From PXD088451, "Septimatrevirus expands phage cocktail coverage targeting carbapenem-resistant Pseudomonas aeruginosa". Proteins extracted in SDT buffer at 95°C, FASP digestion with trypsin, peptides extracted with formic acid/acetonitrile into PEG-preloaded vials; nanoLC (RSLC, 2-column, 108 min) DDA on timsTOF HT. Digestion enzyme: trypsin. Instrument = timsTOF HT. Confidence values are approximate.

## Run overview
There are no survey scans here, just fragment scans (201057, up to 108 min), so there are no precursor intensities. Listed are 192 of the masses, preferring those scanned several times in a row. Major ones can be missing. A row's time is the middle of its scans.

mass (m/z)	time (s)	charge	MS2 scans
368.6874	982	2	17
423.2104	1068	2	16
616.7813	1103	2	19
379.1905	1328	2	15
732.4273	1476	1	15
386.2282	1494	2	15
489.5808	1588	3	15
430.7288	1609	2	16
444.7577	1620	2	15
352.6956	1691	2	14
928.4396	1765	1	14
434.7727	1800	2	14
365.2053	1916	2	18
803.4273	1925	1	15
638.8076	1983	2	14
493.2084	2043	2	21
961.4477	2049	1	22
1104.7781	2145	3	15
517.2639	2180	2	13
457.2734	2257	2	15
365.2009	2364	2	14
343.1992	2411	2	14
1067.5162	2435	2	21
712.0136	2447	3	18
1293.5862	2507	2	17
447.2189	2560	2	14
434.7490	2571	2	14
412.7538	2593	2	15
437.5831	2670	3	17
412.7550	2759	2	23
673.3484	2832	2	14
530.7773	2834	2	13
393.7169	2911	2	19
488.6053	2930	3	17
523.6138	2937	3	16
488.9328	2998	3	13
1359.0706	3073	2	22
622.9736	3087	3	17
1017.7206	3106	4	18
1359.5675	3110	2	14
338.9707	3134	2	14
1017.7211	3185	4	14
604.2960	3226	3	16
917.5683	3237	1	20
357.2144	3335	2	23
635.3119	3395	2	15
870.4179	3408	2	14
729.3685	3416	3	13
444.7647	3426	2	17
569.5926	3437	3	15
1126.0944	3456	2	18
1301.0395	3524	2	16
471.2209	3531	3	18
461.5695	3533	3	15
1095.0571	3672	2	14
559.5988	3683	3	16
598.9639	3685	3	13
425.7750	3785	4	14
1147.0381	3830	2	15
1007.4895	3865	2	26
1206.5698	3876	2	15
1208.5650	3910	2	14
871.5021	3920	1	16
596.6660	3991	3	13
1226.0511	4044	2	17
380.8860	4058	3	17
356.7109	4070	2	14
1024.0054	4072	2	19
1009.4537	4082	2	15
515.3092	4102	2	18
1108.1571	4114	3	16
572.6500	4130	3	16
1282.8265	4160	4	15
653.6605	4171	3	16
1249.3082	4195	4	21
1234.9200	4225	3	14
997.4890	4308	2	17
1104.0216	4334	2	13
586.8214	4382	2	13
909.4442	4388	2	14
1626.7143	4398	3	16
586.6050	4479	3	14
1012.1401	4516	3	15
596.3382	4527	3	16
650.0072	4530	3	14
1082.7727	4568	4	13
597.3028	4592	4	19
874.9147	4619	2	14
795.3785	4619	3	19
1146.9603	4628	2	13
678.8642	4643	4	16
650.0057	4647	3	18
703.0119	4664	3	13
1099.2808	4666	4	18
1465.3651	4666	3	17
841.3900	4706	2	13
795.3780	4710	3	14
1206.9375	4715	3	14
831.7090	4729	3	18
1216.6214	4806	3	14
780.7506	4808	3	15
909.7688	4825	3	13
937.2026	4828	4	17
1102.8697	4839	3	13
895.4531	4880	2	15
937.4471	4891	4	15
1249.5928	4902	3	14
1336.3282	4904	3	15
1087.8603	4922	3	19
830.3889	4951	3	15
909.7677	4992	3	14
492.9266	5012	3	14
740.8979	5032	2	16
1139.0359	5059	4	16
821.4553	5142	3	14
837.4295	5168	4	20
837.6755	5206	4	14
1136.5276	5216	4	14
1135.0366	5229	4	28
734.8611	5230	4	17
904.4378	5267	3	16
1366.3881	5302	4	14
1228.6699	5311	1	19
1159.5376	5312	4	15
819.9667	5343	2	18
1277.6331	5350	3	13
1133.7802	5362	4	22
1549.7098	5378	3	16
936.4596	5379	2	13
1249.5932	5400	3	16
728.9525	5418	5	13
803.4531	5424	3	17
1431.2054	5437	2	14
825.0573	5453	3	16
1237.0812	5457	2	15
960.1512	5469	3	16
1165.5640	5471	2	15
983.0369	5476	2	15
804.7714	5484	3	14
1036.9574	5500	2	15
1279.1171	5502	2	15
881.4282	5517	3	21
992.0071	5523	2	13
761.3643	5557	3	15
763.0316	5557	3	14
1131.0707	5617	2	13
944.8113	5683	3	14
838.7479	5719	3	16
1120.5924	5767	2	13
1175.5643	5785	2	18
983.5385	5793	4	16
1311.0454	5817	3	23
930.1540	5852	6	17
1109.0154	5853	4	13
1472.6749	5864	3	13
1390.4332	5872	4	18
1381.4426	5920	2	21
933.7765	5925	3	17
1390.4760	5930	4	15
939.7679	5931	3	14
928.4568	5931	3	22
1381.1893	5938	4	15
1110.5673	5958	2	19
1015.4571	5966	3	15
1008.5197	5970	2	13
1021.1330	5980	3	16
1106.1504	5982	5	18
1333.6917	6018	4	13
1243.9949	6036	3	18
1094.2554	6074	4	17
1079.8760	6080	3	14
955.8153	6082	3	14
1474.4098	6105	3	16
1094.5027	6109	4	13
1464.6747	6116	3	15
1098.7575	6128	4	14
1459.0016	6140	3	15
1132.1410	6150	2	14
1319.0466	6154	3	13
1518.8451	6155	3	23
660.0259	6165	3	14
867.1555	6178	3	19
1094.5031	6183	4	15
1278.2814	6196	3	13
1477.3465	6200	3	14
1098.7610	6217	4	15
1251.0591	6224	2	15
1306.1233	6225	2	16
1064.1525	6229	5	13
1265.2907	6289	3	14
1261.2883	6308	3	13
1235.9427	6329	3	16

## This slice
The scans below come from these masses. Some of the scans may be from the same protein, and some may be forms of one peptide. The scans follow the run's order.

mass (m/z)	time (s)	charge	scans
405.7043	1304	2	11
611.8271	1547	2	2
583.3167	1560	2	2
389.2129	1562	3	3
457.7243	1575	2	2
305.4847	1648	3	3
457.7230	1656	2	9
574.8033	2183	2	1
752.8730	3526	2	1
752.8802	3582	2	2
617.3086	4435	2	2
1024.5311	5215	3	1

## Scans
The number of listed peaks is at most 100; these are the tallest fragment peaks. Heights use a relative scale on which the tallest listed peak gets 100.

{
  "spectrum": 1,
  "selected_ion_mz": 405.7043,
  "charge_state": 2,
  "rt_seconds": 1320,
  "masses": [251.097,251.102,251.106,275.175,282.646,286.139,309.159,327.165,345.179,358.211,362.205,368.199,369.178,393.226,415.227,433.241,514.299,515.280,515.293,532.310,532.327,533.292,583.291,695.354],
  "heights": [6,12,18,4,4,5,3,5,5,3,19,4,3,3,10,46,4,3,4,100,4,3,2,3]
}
Assignment: DYVASQK
Probability: 99%
Lower-ranked matches: n/a
Protein: Tail fiber protein (A0AB39AI84, Pseudomonas phage Baskent_P2_ICU)
Interpreted peaks:
a(2) 251.102
y(2) 275.175
y(3)-17 345.179
y(3) 362.205
y(4)-18 415.227
y(4) 433.241
y(5)-18 514.299
y(5)-17 515.280
y(5) 532.310

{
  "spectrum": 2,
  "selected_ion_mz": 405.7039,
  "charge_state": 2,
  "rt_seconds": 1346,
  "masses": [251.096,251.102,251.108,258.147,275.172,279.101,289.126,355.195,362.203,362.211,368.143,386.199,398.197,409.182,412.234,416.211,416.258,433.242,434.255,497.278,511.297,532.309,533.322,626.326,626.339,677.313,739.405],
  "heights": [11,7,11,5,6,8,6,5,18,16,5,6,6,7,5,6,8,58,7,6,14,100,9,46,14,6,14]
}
The same precursor as scan 1 and at about the same time. Recurring here: that scan's y(2), y(3), y(4) and y(5).
Assignment: DYVASQK
Probability: 98%
Lower-ranked matches: n/a
Protein: Tail fiber protein (A0AB39AI84, Pseudomonas phage Baskent_P2_ICU)
Interpreted peaks:
a(2) 251.102
y(2)-17 258.147
y(2) 275.172
b(2) 279.101
y(3) 362.203
y(4)-17 416.211
y(4) 433.242
y(5) 532.309

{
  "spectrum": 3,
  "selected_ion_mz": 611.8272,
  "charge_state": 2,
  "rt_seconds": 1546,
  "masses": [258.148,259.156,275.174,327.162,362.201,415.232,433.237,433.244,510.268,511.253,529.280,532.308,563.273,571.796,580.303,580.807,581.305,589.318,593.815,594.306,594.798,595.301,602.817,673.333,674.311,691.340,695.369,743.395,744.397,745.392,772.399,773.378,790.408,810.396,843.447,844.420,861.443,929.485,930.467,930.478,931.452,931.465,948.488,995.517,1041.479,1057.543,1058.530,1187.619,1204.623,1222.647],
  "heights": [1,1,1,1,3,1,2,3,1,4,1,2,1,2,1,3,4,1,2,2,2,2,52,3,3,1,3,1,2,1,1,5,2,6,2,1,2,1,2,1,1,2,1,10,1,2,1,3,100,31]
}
Compared with scan 1, the neutral mass is about 412.25 Da heavier. Shared peaks include that scan's y(2), y(3), y(4) and y(5).
Assignment: QVK(+57.02)DYVASQK
Probability: 75%
Lower-ranked matches: n/a
Protein: Tail fiber protein (A0AB39AI84, Pseudomonas phage Baskent_P2_ICU), if the peptide is right
Interpreted peaks:
y(2)-17 258.148
y(2) 275.174
y(3) 362.201
y(4)-18 415.232
y(4) 433.237
b(4)-18 510.268
b(4)-17 511.253
y(5) 532.308
parent-18^2 602.817
b(5)-18 673.333
b(5)-17 674.311
b(5) 691.340
y(6) 695.369
b(6)-18 772.399
b(6)-17 773.378
b(6) 790.408
y(7) 810.396
b(7)-17 844.420
b(7) 861.443
b(8)-18 930.467
b(8)-17 931.452
b(8) 948.488
y(8) 995.517
b(9)-18 1058.530
parent 1222.647

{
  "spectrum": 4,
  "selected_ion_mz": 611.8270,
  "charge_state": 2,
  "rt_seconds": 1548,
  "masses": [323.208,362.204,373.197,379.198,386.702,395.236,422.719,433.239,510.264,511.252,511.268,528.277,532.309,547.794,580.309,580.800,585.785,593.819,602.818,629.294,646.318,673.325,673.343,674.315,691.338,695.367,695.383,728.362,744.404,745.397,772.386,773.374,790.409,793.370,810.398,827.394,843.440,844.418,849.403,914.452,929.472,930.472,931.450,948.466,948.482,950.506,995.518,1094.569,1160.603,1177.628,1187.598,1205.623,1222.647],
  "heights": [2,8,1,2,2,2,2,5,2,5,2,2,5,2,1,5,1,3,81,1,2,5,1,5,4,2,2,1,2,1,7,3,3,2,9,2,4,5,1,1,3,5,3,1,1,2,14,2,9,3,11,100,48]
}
Against scan 1, the neutral mass is about 412.25 Da heavier. Recurring here: scan 1's y(3), y(4) and y(5).
Assignment: QVK(+57.02)DYVASQK
Probability: 75%
Lower-ranked matches: n/a
Protein: Tail fiber protein (A0AB39AI84, Pseudomonas phage Baskent_P2_ICU), if the peptide is right
Interpreted peaks:
y(3) 362.204
b(6)-18^2 386.702
b(3)-18 395.236
b(7)-17^2 422.719
y(4) 433.239
b(4)-18 510.264
b(4)-17 511.252
b(4) 528.277
y(5) 532.309
y(9)^2 547.794
parent-18^2 602.818
b(5)-18 673.325
b(5)-17 674.315
b(5) 691.338
y(6) 695.367
b(6)-18 772.386
b(6)-17 773.374
b(6) 790.409
y(7)-17 793.370
y(7) 810.398
b(7)-18 843.440
b(7)-17 844.418
b(8)-18 930.472
b(8)-17 931.450
b(8) 948.482
y(8) 995.518
y(9) 1094.569
parent 1222.647

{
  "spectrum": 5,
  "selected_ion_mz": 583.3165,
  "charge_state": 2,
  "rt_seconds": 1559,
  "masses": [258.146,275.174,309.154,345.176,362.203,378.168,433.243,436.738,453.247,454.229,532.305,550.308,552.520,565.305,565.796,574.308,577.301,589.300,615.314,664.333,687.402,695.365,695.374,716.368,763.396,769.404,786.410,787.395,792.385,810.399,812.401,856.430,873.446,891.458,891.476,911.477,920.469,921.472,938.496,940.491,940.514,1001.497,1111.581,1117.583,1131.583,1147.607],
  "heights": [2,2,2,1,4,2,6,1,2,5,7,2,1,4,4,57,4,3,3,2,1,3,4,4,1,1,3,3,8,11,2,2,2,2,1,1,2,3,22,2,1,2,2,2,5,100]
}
Relative to scan 1, this peptide measures about 355.22 Da heavier. Recurring here: that scan's y(2), y(3), y(4) and y(5).
Assignment: QVKDYVASQK
Probability: 99%
Lower-ranked matches: n/a
Protein: Tail fiber protein (A0AB39AI84, Pseudomonas phage Baskent_P2_ICU)
Interpreted peaks:
y(2)-17 258.146
y(2) 275.174
b(5)-17^2 309.154
y(3)-17 345.176
y(3) 362.203
internal DYV 378.168
y(4) 433.243
b(4)-18 453.247
b(4)-17 454.229
y(5) 532.305
parent-18^2 574.308
y(6) 695.374
b(6)-17 716.368
b(7)-18 786.410
b(7)-17 787.395
y(7)-18 792.385
y(7) 810.399
b(8)-18 873.446
b(8) 891.458
y(8)-17 921.472
y(8) 938.496
b(9)-18 1001.497

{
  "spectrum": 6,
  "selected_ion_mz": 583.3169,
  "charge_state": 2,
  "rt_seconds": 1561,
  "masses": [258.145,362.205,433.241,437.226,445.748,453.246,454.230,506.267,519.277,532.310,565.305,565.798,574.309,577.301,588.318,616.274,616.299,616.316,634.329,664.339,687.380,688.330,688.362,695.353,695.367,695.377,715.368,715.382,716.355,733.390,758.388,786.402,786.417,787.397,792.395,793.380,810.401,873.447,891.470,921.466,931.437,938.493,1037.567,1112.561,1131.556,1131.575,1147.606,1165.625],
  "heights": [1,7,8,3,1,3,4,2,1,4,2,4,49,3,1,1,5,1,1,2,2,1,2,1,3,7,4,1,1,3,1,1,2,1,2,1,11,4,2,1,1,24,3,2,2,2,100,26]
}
Same precursor as scan 5 and at about the same time. The peaks in common include that scan's b(8), y(3), y(4), y(5), y(6), y(7) and y(8).
Assignment: QVKDYVASQK
Probability: 99%
Lower-ranked matches: n/a
Protein: Tail fiber protein (A0AB39AI84, Pseudomonas phage Baskent_P2_ICU)
Interpreted peaks:
y(2)-17 258.145
y(3) 362.205
y(4) 433.241
b(8)-18^2 437.226
b(4)-18 453.246
b(4)-17 454.230
y(9)^2 519.277
y(5) 532.310
parent-18^2 574.309
b(5)-18 616.316
b(5) 634.329
y(6) 695.377
b(6)-18 715.382
b(6)-17 716.355
b(6) 733.390
b(7)-18 786.417
b(7)-17 787.397
y(7)-18 792.395
y(7)-17 793.380
y(7) 810.401
b(8)-18 873.447
b(8) 891.470
y(8)-17 921.466
y(8) 938.493
y(9) 1037.567
parent 1165.625

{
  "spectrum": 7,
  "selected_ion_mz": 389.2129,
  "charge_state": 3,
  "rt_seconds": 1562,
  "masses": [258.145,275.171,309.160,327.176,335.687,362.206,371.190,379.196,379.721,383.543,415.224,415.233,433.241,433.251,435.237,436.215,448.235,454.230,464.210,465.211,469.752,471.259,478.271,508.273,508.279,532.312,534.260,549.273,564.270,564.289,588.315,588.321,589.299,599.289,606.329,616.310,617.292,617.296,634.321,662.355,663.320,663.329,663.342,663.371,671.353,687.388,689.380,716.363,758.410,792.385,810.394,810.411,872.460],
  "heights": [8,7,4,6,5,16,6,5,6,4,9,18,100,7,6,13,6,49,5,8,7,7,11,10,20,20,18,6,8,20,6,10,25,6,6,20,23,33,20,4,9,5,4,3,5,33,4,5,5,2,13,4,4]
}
Same neutral mass as scan 5, in a different charge state and at about the same time. The peaks in common include that scan's y(2), y(3), y(4), y(5) and y(7).
Assignment: QVKDYVASQK
Probability: 99%
Lower-ranked matches: n/a
Protein: Tail fiber protein (A0AB39AI84, Pseudomonas phage Baskent_P2_ICU)
Interpreted peaks:
y(2)-17 258.145
y(2) 275.171
y(3) 362.206
parent-17^3 383.543
y(4)-18 415.233
y(4) 433.241
b(4)-17 454.230
y(8)^2 469.752
b(4) 471.259
y(5) 532.312
a(5) 606.329
b(5)-18 616.310
b(5)-17 617.292
b(5) 634.321
b(6)-17 716.363
y(7)-18 792.385
y(7) 810.394

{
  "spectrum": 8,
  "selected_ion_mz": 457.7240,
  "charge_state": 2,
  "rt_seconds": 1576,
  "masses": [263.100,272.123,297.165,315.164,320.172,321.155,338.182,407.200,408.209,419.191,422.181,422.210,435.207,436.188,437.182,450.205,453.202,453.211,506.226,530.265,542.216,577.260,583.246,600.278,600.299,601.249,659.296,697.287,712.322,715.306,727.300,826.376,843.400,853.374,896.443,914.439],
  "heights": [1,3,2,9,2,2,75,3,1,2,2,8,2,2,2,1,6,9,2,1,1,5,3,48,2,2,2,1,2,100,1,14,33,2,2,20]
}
Assignment: AKDFDYR
Probability: 99%
Lower-ranked matches: n/a
Protein: Tail fiber protein (A0AB39AI84, Pseudomonas phage Baskent_P2_ICU)
Interpreted peaks:
b(3) 315.164
y(2)-18 320.172
y(2)-17 321.155
y(2) 338.182
y(6)^2 422.210
y(3)-17 436.188
y(3) 453.211
internal KDFD 506.226
b(5) 577.260
y(4)-17 583.246
y(4) 600.278
y(5)-18 697.287
y(5) 715.306
y(6)-17 826.376
y(6) 843.400
parent 914.439

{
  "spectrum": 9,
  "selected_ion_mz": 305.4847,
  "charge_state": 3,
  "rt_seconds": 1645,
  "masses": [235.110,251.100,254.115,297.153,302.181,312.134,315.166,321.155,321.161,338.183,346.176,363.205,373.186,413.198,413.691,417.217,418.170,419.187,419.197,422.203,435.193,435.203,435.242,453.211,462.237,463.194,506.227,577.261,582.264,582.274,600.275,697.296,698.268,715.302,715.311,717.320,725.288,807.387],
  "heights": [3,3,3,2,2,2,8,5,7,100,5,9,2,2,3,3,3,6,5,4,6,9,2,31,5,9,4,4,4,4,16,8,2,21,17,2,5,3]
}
Same neutral mass as scan 8, at another charge. Recurring here: scan 8's b(3), b(5), y(2), y(3), y(4), y(5) and y(6)^2.
Assignment: AKDFDYR
Probability: 99%
Lower-ranked matches: n/a
Protein: Tail fiber protein (A0AB39AI84, Pseudomonas phage Baskent_P2_ICU)
Interpreted peaks:
b(3)-18 297.153
b(3) 315.166
y(2)-17 321.155
y(2) 338.183
y(6)-18^2 413.198
y(6)-17^2 413.691
y(6)^2 422.203
y(3)-18 435.203
y(3) 453.211
b(4) 462.237
internal KDFD 506.227
b(5) 577.261
y(4)-18 582.264
y(4) 600.275
y(5)-18 697.296
y(5)-17 698.268
y(5) 715.302

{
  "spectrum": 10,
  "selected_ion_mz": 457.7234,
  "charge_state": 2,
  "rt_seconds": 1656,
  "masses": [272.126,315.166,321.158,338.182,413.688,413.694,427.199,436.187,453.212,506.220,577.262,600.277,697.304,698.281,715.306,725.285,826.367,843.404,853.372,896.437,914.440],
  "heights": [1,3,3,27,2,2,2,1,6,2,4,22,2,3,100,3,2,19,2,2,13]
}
Same neutral mass as scan 9, at another charge and at about the same time. The peaks in common include that scan's b(3), b(5), y(2), y(3), y(4) and y(5).
Assignment: AKDFDYR
Probability: 99%
Lower-ranked matches: n/a
Protein: Tail fiber protein (A0AB39AI84, Pseudomonas phage Baskent_P2_ICU)
Interpreted peaks:
b(3) 315.166
y(2)-17 321.158
y(2) 338.182
y(6)-17^2 413.688
y(3)-17 436.187
y(3) 453.212
b(5) 577.262
y(4) 600.277
y(5)-18 697.304
y(5)-17 698.281
y(5) 715.306
y(6)-17 826.367
y(6) 843.404
parent 914.440

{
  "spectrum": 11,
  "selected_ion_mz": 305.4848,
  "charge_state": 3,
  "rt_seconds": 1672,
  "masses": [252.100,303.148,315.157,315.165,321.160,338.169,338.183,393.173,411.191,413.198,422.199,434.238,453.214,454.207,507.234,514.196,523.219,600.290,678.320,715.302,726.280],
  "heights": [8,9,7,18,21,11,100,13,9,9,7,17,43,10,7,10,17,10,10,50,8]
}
The same precursor as scan 9 and at about the same time. Recurring here: scan 9's b(3), y(2), y(3), y(4), y(5) and y(6)^2.
Assignment: AKDFDYR
Probability: 99%
Lower-ranked matches: n/a
Protein: Tail fiber protein (A0AB39AI84, Pseudomonas phage Baskent_P2_ICU)
Interpreted peaks:
b(3) 315.165
y(2)-17 321.160
y(2) 338.183
y(6)-18^2 413.198
y(6)^2 422.199
y(3) 453.214
y(4) 600.290
y(5) 715.302

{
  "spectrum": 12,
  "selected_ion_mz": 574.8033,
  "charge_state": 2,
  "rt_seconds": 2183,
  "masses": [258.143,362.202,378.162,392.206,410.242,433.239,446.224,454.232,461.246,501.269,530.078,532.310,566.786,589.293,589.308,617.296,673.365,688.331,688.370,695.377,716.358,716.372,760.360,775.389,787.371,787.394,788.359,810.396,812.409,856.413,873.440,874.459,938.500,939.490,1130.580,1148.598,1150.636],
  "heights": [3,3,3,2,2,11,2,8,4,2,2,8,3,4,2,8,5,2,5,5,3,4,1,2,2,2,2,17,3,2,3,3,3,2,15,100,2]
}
Compared with scan 7, the neutral mass is about 17.02 Da lighter. Recurring here: scan 7's y(3), y(4), y(5) and y(7). Shifted by that mass: scan 7's b(4) to 454.232, b(5) to 617.296.
Assignment: (-17.03)-QVKDYVASQK
Probability: 99%
Lower-ranked matches: n/a
Protein: Tail fiber protein (A0AB39AI84, Pseudomonas phage Baskent_P2_ICU)
Interpreted peaks:
y(2)-17 258.143
y(3) 362.202
internal DYV 378.162
y(4) 433.239
b(4) 454.232
y(8)-17^2 461.246
y(5) 532.310
a(5) 589.293
b(5) 617.296
a(6) 688.370
y(6) 695.377
b(6) 716.358
b(7) 787.394
y(7) 810.396
b(8)-18 856.413
y(8) 938.500
parent 1148.598

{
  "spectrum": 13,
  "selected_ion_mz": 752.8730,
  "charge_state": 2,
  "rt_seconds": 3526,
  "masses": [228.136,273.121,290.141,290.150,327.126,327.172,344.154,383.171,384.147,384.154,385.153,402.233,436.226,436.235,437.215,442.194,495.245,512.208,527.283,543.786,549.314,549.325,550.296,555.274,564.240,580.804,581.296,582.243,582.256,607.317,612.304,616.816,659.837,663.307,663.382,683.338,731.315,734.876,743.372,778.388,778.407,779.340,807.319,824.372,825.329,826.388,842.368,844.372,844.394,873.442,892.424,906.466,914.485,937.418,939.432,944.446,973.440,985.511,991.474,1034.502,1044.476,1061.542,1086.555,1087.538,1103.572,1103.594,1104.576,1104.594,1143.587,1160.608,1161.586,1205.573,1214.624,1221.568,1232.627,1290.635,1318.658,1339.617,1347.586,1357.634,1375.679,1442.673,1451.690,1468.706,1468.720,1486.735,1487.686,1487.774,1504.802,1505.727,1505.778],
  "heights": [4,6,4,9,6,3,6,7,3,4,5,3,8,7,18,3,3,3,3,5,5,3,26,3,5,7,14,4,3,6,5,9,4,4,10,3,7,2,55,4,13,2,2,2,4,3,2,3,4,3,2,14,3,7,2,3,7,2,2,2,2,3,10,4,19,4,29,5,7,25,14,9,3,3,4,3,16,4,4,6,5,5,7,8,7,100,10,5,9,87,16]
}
Assignment: QGSAGPTQDILFS(+27.99)R
Probability: 85%
Lower-ranked matches: n/a
Protein: Tail fiber protein (A0AB39AI84, Pseudomonas phage Baskent_P2_ICU)
Interpreted peaks:
b(3) 273.121
y(2) 290.150
b(4)-17 327.126
b(4) 344.154
b(5)-18 383.171
b(5)-17 384.154
y(3) 437.215
internal PTQD 442.194
y(9)-18^2 543.786
y(4) 550.296
internal PTQDI 555.274
y(10)^2 581.296
b(7)-17 582.256
y(11)^2 616.816
y(5) 663.382
y(6) 778.407
b(9)-17 825.329
b(9) 842.368
y(7) 906.466
y(9)-18 1086.555
y(9)-17 1087.538
y(9) 1104.576
y(10)-18 1143.587
y(10) 1161.586
y(11)-18 1214.624
y(11) 1232.627

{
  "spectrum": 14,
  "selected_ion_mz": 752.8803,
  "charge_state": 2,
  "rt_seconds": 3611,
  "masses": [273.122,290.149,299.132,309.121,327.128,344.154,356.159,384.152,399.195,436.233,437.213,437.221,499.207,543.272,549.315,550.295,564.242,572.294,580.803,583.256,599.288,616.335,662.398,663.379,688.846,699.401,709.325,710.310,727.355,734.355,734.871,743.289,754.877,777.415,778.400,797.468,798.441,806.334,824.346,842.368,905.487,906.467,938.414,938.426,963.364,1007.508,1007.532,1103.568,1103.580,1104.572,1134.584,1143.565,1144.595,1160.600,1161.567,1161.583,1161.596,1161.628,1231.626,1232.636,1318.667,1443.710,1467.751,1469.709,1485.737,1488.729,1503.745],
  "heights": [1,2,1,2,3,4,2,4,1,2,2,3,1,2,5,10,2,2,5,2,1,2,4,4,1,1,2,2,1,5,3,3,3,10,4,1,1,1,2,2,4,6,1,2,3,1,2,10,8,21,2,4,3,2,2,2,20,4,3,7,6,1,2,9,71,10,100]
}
Same precursor as scan 13. Shared peaks include scan 13's y(3), y(4), y(5), y(6), y(7), y(9), y(10) and y(11).
Assignment: QGSAGPTQDILFS(+27.99)R
Probability: 85%
Lower-ranked matches: n/a
Protein: Tail fiber protein (A0AB39AI84, Pseudomonas phage Baskent_P2_ICU)
Interpreted peaks:
b(3) 273.122
y(2) 290.149
b(4)-17 327.128
b(4) 344.154
b(5)-17 384.152
y(3) 437.213
y(4) 550.295
y(10)-18^2 572.294
b(7) 599.288
y(5) 663.379
y(13)^2 688.846
b(8)-18 709.325
b(8)-17 710.310
y(6) 778.400
b(9)-18 824.346
b(9) 842.368
y(7) 906.467
b(10)-17 938.426
y(8) 1007.508
y(9) 1104.572
y(10)-18 1143.565
y(10) 1161.596
y(11) 1232.636

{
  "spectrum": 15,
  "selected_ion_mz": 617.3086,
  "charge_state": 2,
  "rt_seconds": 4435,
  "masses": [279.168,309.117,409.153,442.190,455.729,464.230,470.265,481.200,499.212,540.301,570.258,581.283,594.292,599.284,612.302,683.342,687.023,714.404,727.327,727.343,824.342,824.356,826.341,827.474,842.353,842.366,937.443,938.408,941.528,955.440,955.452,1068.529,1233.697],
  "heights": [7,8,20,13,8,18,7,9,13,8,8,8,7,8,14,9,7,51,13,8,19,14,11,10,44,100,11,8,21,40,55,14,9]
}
Assignment: QGSAGPTQDILF
Probability: 90%
Lower-ranked matches: n/a
Protein: Tail fiber protein (A0AB39AI84, Pseudomonas phage Baskent_P2_ICU)
Interpreted peaks:
y(2) 279.168
internal QDIL 470.265
b(6)-17 481.200
b(7) 599.284
b(8) 727.343
b(9)-18 824.356
b(9) 842.366
b(10)-18 937.443
b(10)-17 938.408
b(10) 955.452
b(11) 1068.529

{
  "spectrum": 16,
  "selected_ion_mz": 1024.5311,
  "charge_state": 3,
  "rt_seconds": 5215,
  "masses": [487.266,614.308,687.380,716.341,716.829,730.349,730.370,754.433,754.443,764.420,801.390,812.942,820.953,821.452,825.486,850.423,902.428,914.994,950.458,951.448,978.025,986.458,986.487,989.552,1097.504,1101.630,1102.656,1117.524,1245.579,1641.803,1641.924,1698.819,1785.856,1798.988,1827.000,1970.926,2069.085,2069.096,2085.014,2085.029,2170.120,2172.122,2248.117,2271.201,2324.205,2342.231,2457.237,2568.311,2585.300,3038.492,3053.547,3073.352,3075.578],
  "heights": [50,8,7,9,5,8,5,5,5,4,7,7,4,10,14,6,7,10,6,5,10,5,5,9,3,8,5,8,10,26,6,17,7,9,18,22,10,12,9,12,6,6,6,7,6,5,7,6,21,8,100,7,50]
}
Assignment: LDVAKNLAYIANSGPLWQNTTADQPGWK
Probability: 99%
Lower-ranked matches: n/a
Protein: Tail fiber protein (A0AB39AI84, Pseudomonas phage Baskent_P2_ICU)
Interpreted peaks:
y(4) 487.266
b(13)^2 687.380
y(12)^2 716.341
y(6) 730.349
b(7) 754.443
b(15)^2 764.420
y(7) 801.390
b(16)^2 820.953
b(8) 825.486
y(8) 902.428
y(17)^2 950.458
b(18)^2 978.025
y(9)-17 986.458
b(10) 1101.630
y(10) 1117.524
y(11) 1245.579
y(14) 1641.803
y(15) 1698.819
y(16) 1785.856
a(17) 1798.988
b(17) 1827.000
y(18) 1970.926
b(19) 2069.085
b(20) 2170.120
b(21) 2271.201
b(22)-18 2324.205
b(22) 2342.231
b(23) 2457.237
b(24)-17 2568.311
b(24) 2585.300

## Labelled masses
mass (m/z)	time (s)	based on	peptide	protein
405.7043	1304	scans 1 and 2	DYVASQK	Tail fiber protein (A0AB39AI84)
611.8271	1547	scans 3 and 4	QVK(+57.02)DYVASQK (uncertain)	Tail fiber protein (A0AB39AI84), if the peptide is right
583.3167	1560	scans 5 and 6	QVKDYVASQK	Tail fiber protein (A0AB39AI84)
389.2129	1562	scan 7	QVKDYVASQK	Tail fiber protein (A0AB39AI84)
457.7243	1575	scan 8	AKDFDYR	Tail fiber protein (A0AB39AI84)
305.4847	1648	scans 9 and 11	AKDFDYR	Tail fiber protein (A0AB39AI84)
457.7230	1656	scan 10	AKDFDYR	Tail fiber protein (A0AB39AI84)
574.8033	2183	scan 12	(-17.03)-QVKDYVASQK	Tail fiber protein (A0AB39AI84)
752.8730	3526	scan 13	QGSAGPTQDILFS(+27.99)R	Tail fiber protein (A0AB39AI84)
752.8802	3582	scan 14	QGSAGPTQDILFS(+27.99)R	Tail fiber protein (A0AB39AI84)
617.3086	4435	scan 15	QGSAGPTQDILF	Tail fiber protein (A0AB39AI84)
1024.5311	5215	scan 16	LDVAKNLAYIANSGPLWQNTTADQPGWK	Tail fiber protein (A0AB39AI84)

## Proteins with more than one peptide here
- Scans 1, 2, 5, 6, 7, 8, 9, 10, 11, 12, 13, 14, 15 and 16: 6 peptides of Tail fiber protein (A0AB39AI84, Pseudomonas phage Baskent_P2_ICU). These scans cover residues 354-363, 408-414, 429-442 and 452-479 of its 964 residues. Scans 3 and 4 may belong here too.